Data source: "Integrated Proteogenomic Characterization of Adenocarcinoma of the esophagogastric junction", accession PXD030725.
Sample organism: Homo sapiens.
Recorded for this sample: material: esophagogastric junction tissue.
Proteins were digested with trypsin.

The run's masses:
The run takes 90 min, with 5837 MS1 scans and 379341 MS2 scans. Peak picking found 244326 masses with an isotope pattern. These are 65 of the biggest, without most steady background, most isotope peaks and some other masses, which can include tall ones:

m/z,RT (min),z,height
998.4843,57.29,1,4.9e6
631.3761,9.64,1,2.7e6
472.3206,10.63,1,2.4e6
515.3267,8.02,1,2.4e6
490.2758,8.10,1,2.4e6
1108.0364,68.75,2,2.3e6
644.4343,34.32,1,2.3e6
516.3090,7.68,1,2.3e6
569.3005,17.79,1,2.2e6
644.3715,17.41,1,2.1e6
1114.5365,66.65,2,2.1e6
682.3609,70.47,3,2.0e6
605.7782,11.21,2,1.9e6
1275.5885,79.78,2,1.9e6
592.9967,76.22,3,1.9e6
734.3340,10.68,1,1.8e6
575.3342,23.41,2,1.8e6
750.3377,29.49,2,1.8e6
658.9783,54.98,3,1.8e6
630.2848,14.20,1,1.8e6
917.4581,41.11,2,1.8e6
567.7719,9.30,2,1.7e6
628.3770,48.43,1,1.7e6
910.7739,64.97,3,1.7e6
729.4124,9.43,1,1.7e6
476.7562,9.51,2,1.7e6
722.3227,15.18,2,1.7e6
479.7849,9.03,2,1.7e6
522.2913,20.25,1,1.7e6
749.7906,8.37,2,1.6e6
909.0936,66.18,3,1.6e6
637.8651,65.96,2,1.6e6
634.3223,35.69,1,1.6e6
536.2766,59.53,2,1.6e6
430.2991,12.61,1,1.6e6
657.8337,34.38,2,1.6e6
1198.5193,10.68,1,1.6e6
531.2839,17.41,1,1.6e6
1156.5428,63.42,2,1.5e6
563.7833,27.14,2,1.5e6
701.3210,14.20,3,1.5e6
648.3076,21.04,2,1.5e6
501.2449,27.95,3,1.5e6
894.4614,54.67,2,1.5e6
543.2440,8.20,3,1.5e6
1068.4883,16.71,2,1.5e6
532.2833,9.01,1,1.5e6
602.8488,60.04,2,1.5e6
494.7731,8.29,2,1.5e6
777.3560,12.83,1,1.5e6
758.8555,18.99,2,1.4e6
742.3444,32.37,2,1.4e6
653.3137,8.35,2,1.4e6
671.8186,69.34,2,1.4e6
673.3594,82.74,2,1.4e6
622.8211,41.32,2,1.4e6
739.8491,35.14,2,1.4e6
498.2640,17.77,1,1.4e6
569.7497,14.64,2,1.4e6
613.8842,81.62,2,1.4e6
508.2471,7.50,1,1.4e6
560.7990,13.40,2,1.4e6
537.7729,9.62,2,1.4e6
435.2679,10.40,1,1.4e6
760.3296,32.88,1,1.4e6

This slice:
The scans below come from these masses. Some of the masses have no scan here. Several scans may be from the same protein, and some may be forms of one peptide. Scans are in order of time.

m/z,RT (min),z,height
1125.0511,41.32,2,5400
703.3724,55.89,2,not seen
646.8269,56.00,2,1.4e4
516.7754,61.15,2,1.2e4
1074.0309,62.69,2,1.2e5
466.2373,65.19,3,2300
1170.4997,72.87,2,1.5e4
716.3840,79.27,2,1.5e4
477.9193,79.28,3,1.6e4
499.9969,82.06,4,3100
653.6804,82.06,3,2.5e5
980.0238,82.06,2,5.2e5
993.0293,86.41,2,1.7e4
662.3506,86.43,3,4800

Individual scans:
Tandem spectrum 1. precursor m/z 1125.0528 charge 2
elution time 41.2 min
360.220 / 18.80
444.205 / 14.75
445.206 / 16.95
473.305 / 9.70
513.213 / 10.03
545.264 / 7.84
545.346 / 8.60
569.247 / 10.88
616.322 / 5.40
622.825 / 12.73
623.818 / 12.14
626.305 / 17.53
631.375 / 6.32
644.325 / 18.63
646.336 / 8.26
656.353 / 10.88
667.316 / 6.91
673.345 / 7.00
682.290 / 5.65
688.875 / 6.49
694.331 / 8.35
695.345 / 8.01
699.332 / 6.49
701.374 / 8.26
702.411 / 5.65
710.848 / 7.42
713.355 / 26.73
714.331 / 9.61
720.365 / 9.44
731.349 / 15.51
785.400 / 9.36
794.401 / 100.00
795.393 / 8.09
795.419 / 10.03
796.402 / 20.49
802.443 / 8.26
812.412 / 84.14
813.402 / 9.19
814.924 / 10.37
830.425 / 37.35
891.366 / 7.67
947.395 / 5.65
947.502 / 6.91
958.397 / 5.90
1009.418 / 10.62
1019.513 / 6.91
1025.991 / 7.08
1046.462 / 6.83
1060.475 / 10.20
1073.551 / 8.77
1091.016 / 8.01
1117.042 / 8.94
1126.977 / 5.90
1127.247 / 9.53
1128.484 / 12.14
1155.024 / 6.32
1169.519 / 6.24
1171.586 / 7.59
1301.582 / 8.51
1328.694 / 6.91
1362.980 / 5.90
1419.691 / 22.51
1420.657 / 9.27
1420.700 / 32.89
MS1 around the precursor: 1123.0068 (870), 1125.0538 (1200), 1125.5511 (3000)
Best candidate: LSQDTVSVPC(cam)QSASSASALGGVK
Confidence: high, 90%
Protein: Cathepsin D (CTSD, P07339)
Interpreted peaks: 360.220 [y4], 444.205 [b4], 473.305 [y5], 545.264 [b5], 616.322 [a6], 626.305 [b6-H2O], 631.375 [y7], 644.325 [b6], 702.411 [y8], 713.355 [b7-H2O], 714.331 [b7-NH3], 731.349 [b7], 794.401 [y17-H2O(2+)], 812.412 [b8-H2O], 813.402 [b8-NH3], 830.425 [b8], 947.502 [y11], 1419.691 [y15], 1420.700 [y15 isotope]

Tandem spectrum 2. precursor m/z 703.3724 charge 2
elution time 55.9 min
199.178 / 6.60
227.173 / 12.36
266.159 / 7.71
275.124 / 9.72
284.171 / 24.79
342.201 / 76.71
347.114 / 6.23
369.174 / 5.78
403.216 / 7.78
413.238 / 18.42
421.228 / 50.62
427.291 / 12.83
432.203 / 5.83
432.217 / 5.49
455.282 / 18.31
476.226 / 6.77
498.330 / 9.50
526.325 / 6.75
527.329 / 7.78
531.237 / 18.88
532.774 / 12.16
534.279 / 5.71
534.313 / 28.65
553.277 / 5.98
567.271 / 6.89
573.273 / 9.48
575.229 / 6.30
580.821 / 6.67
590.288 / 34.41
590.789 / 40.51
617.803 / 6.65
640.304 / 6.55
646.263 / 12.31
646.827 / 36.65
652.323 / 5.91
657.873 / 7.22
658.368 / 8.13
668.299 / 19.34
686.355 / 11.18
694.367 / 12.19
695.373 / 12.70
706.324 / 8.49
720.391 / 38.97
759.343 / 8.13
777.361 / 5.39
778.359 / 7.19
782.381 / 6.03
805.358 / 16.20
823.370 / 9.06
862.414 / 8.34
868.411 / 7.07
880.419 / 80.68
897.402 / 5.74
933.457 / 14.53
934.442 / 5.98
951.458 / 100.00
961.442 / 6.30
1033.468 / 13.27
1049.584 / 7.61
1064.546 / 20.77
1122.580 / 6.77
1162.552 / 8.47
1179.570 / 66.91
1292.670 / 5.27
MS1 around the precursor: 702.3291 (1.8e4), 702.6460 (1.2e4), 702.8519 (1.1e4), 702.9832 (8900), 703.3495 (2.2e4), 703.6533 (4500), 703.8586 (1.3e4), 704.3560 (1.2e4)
Best candidate: LLDIAC(cam)WIHHK
Confidence: very high, 99%
Protein: Cathepsin D (CTSD, P07339)
Interpreted peaks: 199.178 [a2], 227.173 [b2], 266.159 [y2-H2O], 275.124 [internal HH], 284.171 [y2], 342.201 [b3], 347.114 [internal C(cam)W], 403.216 [y3-H2O], 413.238 [internal LDIA], 421.228 [y3], 427.291 [a4], 432.203 [y6-NH3(2+)], 455.282 [b4], 476.226 [y7(2+)], 498.330 [a5], 526.325 [b5], 531.237 [internal IAC(cam)W], 532.774 [y8(2+)], 534.313 [y4], 590.288 [y9(2+)], 590.789 [y9(2+) isotope], 646.827 [y10(2+)], 686.355 [b6], 694.367 [prec-H2O(2+)], 720.391 [y5], 880.419 [y6], 934.442 [y7-NH3], 951.458 [y7], 1064.546 [y8], 1122.580 [b9], 1162.552 [y9-NH3], 1179.570 [y9], 1292.670 [y10]

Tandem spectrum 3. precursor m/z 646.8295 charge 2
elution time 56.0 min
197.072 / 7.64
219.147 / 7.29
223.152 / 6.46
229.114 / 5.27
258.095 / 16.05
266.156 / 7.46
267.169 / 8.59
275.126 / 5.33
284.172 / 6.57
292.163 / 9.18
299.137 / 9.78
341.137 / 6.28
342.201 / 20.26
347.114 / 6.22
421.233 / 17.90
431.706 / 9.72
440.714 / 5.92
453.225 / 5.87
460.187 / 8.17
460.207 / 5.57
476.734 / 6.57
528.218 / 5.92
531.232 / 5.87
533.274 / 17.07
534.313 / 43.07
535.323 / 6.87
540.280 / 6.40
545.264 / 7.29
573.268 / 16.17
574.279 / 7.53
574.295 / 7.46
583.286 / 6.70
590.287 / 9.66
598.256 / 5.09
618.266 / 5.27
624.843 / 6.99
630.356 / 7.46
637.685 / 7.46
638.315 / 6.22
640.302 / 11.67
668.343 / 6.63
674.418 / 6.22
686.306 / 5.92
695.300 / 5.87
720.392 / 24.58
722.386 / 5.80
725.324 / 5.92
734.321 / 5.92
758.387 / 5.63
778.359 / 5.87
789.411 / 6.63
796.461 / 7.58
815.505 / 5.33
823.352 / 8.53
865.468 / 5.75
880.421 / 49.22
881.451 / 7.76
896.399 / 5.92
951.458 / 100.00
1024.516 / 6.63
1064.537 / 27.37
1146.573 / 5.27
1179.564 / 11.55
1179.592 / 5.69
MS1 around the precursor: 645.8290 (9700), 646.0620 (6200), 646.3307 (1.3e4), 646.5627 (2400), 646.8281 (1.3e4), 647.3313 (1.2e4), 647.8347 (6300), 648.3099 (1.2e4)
Against scan 2, the neutral mass is about 113.09 Da lighter. Recurring here: that scan's y3, y4, y5, y6, y7, y8, y9 and y9(2+). Shifted by that mass: that scan's b4 to 342.201 (b3 here), b6 to 573.268 (b5 here).
Best candidate: LDIAC(cam)WIHHK
Confidence: very high, 99%
Protein: Cathepsin D (CTSD, P07339)
Interpreted peaks: 275.126 [internal HH], 284.172 [y2], 342.201 [b3], 347.114 [internal C(cam)W], 421.233 [y3], 440.714 [y6(2+)], 460.187 [internal DIAC(cam)], 534.313 [y4], 573.268 [b5], 590.287 [y9(2+)], 638.315 [prec-NH3(2+)], 720.392 [y5], 880.421 [y6], 951.458 [y7], 1064.537 [y8], 1179.564 [y9]

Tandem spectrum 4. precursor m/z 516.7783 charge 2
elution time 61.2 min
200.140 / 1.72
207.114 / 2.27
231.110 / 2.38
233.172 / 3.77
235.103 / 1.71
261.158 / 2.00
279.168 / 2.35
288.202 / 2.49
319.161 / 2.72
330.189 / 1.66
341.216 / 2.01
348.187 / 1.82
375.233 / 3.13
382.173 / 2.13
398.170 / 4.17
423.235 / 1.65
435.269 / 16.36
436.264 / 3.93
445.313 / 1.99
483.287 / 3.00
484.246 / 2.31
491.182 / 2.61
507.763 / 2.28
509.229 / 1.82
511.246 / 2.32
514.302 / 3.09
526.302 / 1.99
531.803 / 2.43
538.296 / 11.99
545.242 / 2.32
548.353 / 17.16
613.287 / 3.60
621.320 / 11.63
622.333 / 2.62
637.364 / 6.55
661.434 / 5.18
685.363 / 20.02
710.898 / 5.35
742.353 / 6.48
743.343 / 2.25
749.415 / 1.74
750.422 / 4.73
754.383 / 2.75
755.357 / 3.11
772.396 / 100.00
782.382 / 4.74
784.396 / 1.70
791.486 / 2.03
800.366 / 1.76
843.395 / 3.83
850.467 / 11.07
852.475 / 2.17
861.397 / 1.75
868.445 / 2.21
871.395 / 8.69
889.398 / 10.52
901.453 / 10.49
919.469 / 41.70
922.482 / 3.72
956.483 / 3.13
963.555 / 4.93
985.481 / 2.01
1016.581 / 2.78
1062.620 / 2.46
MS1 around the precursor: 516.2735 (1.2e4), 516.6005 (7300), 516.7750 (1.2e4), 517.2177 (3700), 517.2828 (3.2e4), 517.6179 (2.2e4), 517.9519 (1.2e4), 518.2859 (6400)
Best candidate: IFSFYLSR
Confidence: very high, 99%
Protein: Cathepsin D (CTSD, P07339)
Interpreted peaks: 261.158 [b2], 348.187 [b3], 375.233 [y3], 382.173 [internal FSF], 398.170 [internal SFY], 538.296 [y4], 685.363 [y5], 754.383 [y6-H2O], 772.396 [y6], 901.453 [y7-H2O], 919.469 [y7]

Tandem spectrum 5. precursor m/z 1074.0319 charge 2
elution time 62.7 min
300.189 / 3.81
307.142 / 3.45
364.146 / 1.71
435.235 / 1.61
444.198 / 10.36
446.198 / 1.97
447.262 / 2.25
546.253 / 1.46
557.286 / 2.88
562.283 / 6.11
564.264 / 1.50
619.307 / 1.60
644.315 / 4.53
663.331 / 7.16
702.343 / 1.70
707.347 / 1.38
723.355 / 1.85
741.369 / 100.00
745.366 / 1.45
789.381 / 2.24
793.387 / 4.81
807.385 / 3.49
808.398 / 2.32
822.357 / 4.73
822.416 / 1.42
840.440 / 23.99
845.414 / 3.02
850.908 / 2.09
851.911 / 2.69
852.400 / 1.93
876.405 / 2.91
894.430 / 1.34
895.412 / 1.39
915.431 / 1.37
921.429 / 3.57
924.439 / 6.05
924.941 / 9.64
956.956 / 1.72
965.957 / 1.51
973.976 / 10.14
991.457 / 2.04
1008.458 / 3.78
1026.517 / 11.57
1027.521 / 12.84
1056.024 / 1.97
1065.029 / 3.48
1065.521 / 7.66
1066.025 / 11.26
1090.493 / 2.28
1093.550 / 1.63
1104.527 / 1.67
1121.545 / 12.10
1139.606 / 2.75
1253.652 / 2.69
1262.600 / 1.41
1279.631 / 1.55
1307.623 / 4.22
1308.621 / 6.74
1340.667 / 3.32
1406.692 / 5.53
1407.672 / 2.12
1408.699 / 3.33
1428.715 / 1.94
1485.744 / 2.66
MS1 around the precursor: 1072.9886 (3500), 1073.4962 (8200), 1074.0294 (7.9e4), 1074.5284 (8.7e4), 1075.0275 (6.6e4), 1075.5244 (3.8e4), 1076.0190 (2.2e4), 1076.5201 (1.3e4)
Best candidate: TVVFDTGSSNLWVPSIHC(cam)K
Confidence: very high, 99%
Protein: Cathepsin D (CTSD, P07339)
Interpreted peaks: 300.189 [b3], 307.142 [y2], 435.235 [internal PSIH], 444.198 [y3], 447.262 [b4], 557.286 [y4], 562.283 [b5], 644.315 [y5], 663.331 [b6], 702.343 [b7-H2O], 723.355 [y6-H2O], 741.369 [y6], 789.381 [b8-H2O], 793.387 [y14(2+)], 807.385 [b8], 822.416 [y7-H2O], 840.440 [y7], 850.908 [y15(2+)], 876.405 [b9-H2O], 894.430 [b9], 915.431 [y16-H2O(2+)], 924.439 [y16(2+)], 924.941 [y16(2+) isotope], 973.976 [y17(2+)], 1008.458 [b10], 1026.517 [y8], 1027.521 [y8 isotope], 1065.029 [prec-H2O(2+)], 1065.521 [prec-NH3(2+)], 1066.025 [prec-NH3(2+) isotope], 1093.550 [a11], 1104.527 [b11-NH3], 1121.545 [b11], 1139.606 [y9], 1253.652 [y10], 1279.631 [a12], 1307.623 [b12], 1308.621 [b12 isotope], 1340.667 [y11], 1406.692 [b13], 1485.744 [b14-H2O]

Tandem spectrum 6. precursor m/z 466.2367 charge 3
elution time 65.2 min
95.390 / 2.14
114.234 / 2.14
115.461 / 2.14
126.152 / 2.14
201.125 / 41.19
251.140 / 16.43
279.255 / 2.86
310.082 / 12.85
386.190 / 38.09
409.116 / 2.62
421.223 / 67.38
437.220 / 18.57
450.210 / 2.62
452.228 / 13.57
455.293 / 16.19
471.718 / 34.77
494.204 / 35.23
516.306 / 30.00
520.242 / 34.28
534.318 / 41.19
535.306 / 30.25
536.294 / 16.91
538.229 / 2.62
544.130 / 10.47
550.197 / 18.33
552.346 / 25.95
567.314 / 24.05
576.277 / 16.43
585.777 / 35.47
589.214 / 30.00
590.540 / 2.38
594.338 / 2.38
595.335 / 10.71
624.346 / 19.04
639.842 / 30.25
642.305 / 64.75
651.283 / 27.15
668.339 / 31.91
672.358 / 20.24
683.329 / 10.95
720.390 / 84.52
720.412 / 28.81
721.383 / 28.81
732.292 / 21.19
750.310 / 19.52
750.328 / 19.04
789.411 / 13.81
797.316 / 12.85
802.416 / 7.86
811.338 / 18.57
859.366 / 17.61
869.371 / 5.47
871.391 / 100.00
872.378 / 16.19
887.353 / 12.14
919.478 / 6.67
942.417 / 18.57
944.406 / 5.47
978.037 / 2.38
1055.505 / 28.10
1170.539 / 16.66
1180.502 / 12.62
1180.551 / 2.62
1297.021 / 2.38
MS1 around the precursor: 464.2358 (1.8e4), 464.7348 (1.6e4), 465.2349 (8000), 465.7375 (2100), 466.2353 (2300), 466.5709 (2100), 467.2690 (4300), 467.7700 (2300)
Compared with scan 2, this peptide measures about 9.04 Da lighter. Shared peaks include that scan's b4, y3, y4 and y5. Moved by the same mass, divided by the ion's charge: that scan's y6 to 871.391, y7 to 942.417, y7(2+) to 471.718, y8 to 1055.505, y9 to 1170.539.
Best candidate: LLDIAC(triox)WIHHK
Confidence: high, 90%
Protein: Cathepsin D (CTSD, P07339)
Interpreted peaks: 409.116 [internal AC(triox)W], 421.223 [y3], 455.293 [b4], 471.718 [y7(2+)], 516.306 [y4-H2O], 534.318 [y4], 585.777 [y9(2+)], 642.305 [y10(2+)], 720.390 [y5], 871.391 [y6], 942.417 [y7], 1055.505 [y8], 1170.539 [y9]

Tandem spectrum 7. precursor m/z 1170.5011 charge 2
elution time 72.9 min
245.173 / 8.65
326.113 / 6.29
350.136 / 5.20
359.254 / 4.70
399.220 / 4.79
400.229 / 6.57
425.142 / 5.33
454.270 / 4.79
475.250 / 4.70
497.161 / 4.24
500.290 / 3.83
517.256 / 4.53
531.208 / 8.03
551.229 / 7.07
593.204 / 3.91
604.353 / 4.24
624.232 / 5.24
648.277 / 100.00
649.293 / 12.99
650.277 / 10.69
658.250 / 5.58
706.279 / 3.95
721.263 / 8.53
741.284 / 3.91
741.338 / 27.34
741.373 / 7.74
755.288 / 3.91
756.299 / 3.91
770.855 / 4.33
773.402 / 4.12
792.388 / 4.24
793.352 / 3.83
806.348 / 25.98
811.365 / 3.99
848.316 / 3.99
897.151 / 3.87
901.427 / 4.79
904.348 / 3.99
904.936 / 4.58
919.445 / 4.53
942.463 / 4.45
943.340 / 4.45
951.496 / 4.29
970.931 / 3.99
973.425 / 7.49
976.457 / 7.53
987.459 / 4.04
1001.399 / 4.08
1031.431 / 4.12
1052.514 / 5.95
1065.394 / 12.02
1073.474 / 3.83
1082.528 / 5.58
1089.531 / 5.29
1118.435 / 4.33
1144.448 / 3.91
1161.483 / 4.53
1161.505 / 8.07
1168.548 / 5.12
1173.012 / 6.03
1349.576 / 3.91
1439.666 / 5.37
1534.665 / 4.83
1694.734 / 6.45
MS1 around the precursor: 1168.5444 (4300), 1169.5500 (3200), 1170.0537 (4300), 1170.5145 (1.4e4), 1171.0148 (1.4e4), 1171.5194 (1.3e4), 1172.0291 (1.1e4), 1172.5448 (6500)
Best candidate: NYM(ox)DAQYYGEIGIGTPPQC(cam)F
Confidence: high, 90%
Protein: Cathepsin D (CTSD, P07339)
Interpreted peaks: 326.113 [y2], 350.136 [internal YGE], 425.142 [b3], 551.229 [y4], 593.204 [b5-H2O], 648.277 [y5], 721.263 [b6-H2O], 806.348 [y7], 901.427 [y8-H2O], 919.445 [y8], 976.457 [y9], 1001.399 [b8-CH4SO], 1065.394 [b8], 1089.531 [y10], 1161.505 [prec-H2O(2+)], 1534.665 [b13]

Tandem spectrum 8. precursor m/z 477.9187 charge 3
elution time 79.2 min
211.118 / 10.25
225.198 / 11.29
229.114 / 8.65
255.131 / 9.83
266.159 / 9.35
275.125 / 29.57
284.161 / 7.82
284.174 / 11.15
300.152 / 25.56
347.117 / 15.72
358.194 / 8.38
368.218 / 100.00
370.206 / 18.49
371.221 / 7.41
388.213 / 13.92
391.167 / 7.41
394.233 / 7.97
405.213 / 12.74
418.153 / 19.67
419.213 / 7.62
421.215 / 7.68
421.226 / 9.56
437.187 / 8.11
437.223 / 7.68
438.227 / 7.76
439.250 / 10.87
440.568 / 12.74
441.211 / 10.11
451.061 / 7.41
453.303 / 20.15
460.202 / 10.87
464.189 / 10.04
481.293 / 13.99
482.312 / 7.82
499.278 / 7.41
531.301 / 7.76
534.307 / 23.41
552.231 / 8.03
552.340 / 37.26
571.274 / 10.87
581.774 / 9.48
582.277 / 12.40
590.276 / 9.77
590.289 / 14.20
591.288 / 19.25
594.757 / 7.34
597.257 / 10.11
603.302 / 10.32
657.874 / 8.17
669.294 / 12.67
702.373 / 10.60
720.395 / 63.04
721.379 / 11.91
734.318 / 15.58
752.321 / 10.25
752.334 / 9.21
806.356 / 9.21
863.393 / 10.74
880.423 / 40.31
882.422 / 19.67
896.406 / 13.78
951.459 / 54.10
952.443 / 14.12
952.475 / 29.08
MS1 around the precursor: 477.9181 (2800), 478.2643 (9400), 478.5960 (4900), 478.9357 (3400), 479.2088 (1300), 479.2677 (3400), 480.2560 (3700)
Against scan 2, this peptide measures about 26.00 Da heavier. Shared peaks include scan 2's y2, y3, y4, y5, y6, y7 and y9(2+). Shifted by that mass: that scan's b4 to 481.293, b5 to 552.340.
Best candidate: (+26)-LLDIAC(cam)WIHHK
Confidence: high, 90%
Protein: Cathepsin D (CTSD, P07339)
Interpreted peaks: 211.118 [y3(2+)], 225.198 [a2], 266.159 [y2-H2O], 275.125 [internal HH], 284.174 [y2], 347.117 [internal C(cam)W], 368.218 [b3], 418.153 [internal AC(cam)W], 421.226 [y3], 453.303 [a4], 460.202 [internal C(cam)WI], 481.293 [b4], 534.307 [y4], 552.340 [b5], 581.774 [y9-NH3(2+)], 582.277 [y9-NH3(2+) isotope], 590.289 [y9(2+)], 597.257 [internal C(cam)WIH], 720.395 [y5], 863.393 [y6-NH3], 880.423 [y6], 951.459 [y7]

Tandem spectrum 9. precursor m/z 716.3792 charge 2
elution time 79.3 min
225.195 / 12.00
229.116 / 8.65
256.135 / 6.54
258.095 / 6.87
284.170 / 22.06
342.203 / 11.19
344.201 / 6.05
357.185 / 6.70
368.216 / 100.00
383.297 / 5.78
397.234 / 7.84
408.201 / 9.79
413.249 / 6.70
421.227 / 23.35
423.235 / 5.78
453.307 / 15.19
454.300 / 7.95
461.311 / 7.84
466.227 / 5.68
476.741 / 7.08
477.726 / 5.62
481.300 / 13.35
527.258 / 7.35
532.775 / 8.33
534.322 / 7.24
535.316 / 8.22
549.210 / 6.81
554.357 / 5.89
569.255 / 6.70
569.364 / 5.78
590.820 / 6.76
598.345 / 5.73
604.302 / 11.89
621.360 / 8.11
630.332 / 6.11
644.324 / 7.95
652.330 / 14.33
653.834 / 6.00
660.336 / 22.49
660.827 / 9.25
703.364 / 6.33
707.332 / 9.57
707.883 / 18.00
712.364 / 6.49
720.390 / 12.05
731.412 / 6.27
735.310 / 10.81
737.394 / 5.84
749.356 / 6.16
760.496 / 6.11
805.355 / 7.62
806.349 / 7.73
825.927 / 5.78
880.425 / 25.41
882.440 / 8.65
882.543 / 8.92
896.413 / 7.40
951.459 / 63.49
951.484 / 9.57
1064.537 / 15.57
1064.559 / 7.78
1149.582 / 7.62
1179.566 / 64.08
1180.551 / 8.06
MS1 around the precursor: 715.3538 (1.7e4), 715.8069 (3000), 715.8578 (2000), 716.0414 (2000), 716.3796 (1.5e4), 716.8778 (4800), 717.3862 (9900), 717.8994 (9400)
The same neutral mass as scan 8, at another charge and at about the same time. Recurring here: scan 8's b3, b4, y2, y3, y5, y6 and y7.
Best candidate: (+26)-LLDIAC(cam)WIHHK
Confidence: high, 90%
Protein: Cathepsin D (CTSD, P07339)
Interpreted peaks: 225.195 [a2], 229.116 [internal LD], 284.170 [y2], 342.203 [internal LDI], 368.216 [b3], 421.227 [y3], 453.307 [a4], 481.300 [b4], 532.775 [y8(2+)], 703.364 [y5-NH3], 712.364 [b6], 720.390 [y5], 880.425 [y6], 951.459 [y7], 1064.537 [y8], 1179.566 [y9]

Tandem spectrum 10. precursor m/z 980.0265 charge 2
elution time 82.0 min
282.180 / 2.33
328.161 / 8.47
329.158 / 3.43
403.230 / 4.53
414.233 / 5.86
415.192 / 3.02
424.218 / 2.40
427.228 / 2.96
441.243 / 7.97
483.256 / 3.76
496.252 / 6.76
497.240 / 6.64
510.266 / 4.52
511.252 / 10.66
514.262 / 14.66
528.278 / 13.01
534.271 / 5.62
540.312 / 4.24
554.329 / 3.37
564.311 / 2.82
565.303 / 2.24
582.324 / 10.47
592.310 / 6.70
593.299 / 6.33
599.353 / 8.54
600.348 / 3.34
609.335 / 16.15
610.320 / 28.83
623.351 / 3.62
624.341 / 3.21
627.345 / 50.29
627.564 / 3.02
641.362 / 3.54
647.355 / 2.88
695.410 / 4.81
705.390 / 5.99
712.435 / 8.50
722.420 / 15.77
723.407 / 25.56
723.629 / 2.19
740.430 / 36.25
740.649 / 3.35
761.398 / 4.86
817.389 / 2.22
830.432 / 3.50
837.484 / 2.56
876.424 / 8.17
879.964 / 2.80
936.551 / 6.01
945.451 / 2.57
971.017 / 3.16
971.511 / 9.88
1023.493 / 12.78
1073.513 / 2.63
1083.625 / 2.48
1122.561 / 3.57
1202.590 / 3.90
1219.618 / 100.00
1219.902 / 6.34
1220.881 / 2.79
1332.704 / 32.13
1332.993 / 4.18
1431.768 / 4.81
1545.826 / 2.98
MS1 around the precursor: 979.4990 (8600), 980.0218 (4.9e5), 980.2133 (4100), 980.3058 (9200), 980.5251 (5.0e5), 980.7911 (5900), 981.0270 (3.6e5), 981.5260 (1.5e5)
Best candidate: ISVNNVLPVFDNLMQQK
Confidence: very high, 99%
Protein: Cathepsin D (CTSD, P07339)
Interpreted peaks: 282.180 [b3-H2O], 328.161 [internal VNN], 403.230 [y3], 414.233 [b4], 415.192 [internal SVNN], 427.228 [internal VNNV], 441.243 [internal NNVL], 510.266 [b5-H2O], 511.252 [b5-NH3], 528.278 [b5], 534.271 [y4], 599.353 [a6], 609.335 [b6-H2O], 627.345 [b6], 647.355 [y5], 712.435 [a7], 722.420 [b7-H2O], 723.407 [b7-NH3], 740.430 [b7], 761.398 [y6], 830.432 [y14(2+)], 837.484 [b8], 876.424 [y7], 879.964 [y15(2+)], 936.551 [b9], 971.017 [prec-H2O(2+)], 971.511 [prec-NH3(2+)], 1023.493 [y8], 1083.625 [b10], 1122.561 [y9], 1202.590 [y10-NH3], 1219.618 [y10], 1332.704 [y11], 1431.768 [y12]

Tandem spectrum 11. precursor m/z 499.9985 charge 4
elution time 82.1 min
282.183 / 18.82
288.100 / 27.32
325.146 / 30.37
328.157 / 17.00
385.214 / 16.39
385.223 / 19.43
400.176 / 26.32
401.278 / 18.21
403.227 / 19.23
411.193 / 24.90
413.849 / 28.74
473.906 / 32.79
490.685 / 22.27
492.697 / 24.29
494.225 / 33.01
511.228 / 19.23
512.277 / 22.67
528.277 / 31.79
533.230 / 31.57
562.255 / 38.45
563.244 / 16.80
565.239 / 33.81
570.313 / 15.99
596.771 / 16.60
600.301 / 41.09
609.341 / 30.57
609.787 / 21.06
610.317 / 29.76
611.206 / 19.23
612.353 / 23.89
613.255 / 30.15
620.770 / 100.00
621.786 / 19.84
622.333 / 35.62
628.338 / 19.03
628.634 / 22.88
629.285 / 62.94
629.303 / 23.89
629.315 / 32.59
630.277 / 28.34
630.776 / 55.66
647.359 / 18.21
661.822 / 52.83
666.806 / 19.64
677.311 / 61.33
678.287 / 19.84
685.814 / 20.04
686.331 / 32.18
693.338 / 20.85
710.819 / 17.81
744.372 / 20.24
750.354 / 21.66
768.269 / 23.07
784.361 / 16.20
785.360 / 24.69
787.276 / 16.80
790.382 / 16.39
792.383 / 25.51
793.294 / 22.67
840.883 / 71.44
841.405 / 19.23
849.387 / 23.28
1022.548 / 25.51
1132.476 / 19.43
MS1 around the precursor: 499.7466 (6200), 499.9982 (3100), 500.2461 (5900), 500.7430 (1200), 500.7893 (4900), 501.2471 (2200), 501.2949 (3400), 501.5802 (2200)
Best candidate: ISVNNVLPVFDNLMQQK with a calcium ion in place of two protons (+37.947 Da) (unlocalised)
Confidence: low, 40%
Protein: Cathepsin D (CTSD, P07339), if the peptide is right
Interpreted peaks: 282.183 [b3-H2O], 403.227 [y3], 528.277 [b5], 609.341 [b6-H2O], 610.317 [b6-NH3], 620.770 [y10-NH3(2+)], 629.285 [y10(2+)], 647.359 [y5], 677.311 [y11-NH3(2+)], 685.814 [y11(2+)], 744.372 [y6-NH3], 792.383 [y13(2+)], 840.883 [y14-NH3(2+)], 849.387 [y14(2+)]

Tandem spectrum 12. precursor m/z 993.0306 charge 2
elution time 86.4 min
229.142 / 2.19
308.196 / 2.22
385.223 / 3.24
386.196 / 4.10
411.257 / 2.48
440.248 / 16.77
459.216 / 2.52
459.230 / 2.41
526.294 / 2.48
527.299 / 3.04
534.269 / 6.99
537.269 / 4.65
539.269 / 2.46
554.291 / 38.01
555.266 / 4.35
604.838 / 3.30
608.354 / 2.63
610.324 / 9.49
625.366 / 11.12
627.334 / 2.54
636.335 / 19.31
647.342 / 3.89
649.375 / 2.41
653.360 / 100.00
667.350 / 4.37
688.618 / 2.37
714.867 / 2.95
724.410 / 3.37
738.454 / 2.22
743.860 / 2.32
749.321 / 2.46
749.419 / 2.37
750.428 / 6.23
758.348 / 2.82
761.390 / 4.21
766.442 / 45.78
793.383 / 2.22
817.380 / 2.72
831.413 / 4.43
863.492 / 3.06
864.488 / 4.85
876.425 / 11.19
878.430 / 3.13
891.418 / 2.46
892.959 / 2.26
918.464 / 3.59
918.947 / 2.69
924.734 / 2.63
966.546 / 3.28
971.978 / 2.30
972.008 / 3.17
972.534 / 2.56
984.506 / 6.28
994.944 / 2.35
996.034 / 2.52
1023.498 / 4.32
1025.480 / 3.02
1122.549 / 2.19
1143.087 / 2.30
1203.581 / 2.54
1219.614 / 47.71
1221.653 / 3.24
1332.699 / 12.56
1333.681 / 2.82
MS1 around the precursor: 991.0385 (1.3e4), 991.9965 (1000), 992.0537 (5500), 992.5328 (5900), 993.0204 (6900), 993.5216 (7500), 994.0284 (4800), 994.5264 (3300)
Against scan 10, the neutral mass is about 26.01 Da heavier. Shared peaks include scan 10's y4, y5, y6, y7, y8, y9, y10 and y11. Moved by the same mass: that scan's b4 to 440.248, b5 to 554.291, b6 to 653.360, b7 to 766.442, b8 to 863.492.
Best candidate: (+26)-ISVNNVLPVFDNLMQQK
Confidence: high, 90%
Protein: Cathepsin D (CTSD, P07339)
Interpreted peaks: 308.196 [b3-H2O], 386.196 [y3-NH3], 440.248 [b4], 526.294 [a5], 534.269 [y4], 537.269 [b5-NH3], 554.291 [b5], 625.366 [a6], 636.335 [b6-NH3], 647.342 [y5], 653.360 [b6], 749.419 [b7-NH3], 761.390 [y6], 766.442 [b7], 863.492 [b8], 876.425 [y7], 984.506 [prec-NH3(2+)], 1023.498 [y8], 1122.549 [y9], 1219.614 [y10], 1332.699 [y11]

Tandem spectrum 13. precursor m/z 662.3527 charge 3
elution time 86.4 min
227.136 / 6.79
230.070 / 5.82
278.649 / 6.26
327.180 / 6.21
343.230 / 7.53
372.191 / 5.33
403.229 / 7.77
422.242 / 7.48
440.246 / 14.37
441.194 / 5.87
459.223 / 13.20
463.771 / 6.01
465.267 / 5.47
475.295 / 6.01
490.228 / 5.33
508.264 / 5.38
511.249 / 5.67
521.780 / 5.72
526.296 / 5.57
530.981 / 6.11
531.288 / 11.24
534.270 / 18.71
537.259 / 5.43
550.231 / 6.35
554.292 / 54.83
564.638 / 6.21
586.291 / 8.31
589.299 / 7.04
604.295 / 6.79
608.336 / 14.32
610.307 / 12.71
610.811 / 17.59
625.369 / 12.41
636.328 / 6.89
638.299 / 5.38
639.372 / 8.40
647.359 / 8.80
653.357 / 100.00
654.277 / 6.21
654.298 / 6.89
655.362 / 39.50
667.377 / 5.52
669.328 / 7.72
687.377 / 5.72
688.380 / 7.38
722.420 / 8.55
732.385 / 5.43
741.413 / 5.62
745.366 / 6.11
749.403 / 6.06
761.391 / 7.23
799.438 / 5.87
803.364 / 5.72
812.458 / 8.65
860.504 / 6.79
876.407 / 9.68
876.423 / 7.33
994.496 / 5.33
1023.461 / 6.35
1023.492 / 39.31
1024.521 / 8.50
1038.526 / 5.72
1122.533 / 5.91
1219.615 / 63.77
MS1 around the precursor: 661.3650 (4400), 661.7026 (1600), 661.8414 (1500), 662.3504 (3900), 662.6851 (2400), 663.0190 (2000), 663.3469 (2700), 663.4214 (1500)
The same neutral mass as scan 12, at another charge and at about the same time. Recurring here: that scan's b4, b5, b6, y4, y6, y7, y8 and y10.
Best candidate: (+26)-ISVNNVLPVFDNLMQQK
Confidence: high, 85%
Protein: Cathepsin D (CTSD, P07339)
Interpreted peaks: 227.136 [b2], 403.229 [y3], 422.242 [b4-H2O], 440.246 [b4], 459.223 [internal PVFD], 490.228 [internal FDNL], 526.296 [a5], 534.270 [y4], 537.259 [b5-NH3], 554.292 [b5], 610.307 [y10(2+)], 610.811 [y10(2+) isotope], 625.369 [a6], 636.328 [b6-NH3], 647.359 [y5], 653.357 [b6], 761.391 [y6], 876.423 [y7], 1023.492 [y8], 1219.615 [y10]

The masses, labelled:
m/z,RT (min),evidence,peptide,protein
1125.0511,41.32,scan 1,LSQDTVSVPC(cam)QSASSASALGGVK,CTSD
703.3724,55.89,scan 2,LLDIAC(cam)WIHHK,CTSD
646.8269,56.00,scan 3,LDIAC(cam)WIHHK,CTSD
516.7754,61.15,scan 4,IFSFYLSR,CTSD
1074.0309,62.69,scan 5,TVVFDTGSSNLWVPSIHC(cam)K,CTSD
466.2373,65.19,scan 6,LLDIAC(triox)WIHHK,CTSD
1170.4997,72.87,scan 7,NYM(ox)DAQYYGEIGIGTPPQC(cam)F,CTSD
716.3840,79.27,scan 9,(+26)-LLDIAC(cam)WIHHK,CTSD
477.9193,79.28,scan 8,(+26)-LLDIAC(cam)WIHHK,CTSD
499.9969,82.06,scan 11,ISVNNVLPVFDNLMQQK with a calcium ion in place of two protons (+37.947 Da) (unlocalised) (only a guess),"CTSD, if the peptide is right"
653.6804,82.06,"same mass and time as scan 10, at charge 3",ISVNNVLPVFDNLMQQK,CTSD
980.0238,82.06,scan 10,ISVNNVLPVFDNLMQQK,CTSD
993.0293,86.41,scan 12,(+26)-ISVNNVLPVFDNLMQQK,CTSD
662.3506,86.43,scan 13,(+26)-ISVNNVLPVFDNLMQQK,CTSD

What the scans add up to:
- Scans 1, 2, 3, 4, 5, 6, 7, 8, 9, 10, 12 and 13: 7 peptides of Cathepsin D (CTSD, P07339). These scans cover residues 73-122, 151-173, 206-222 and 228-235 of its 412 residues. Scan 11 may belong here too.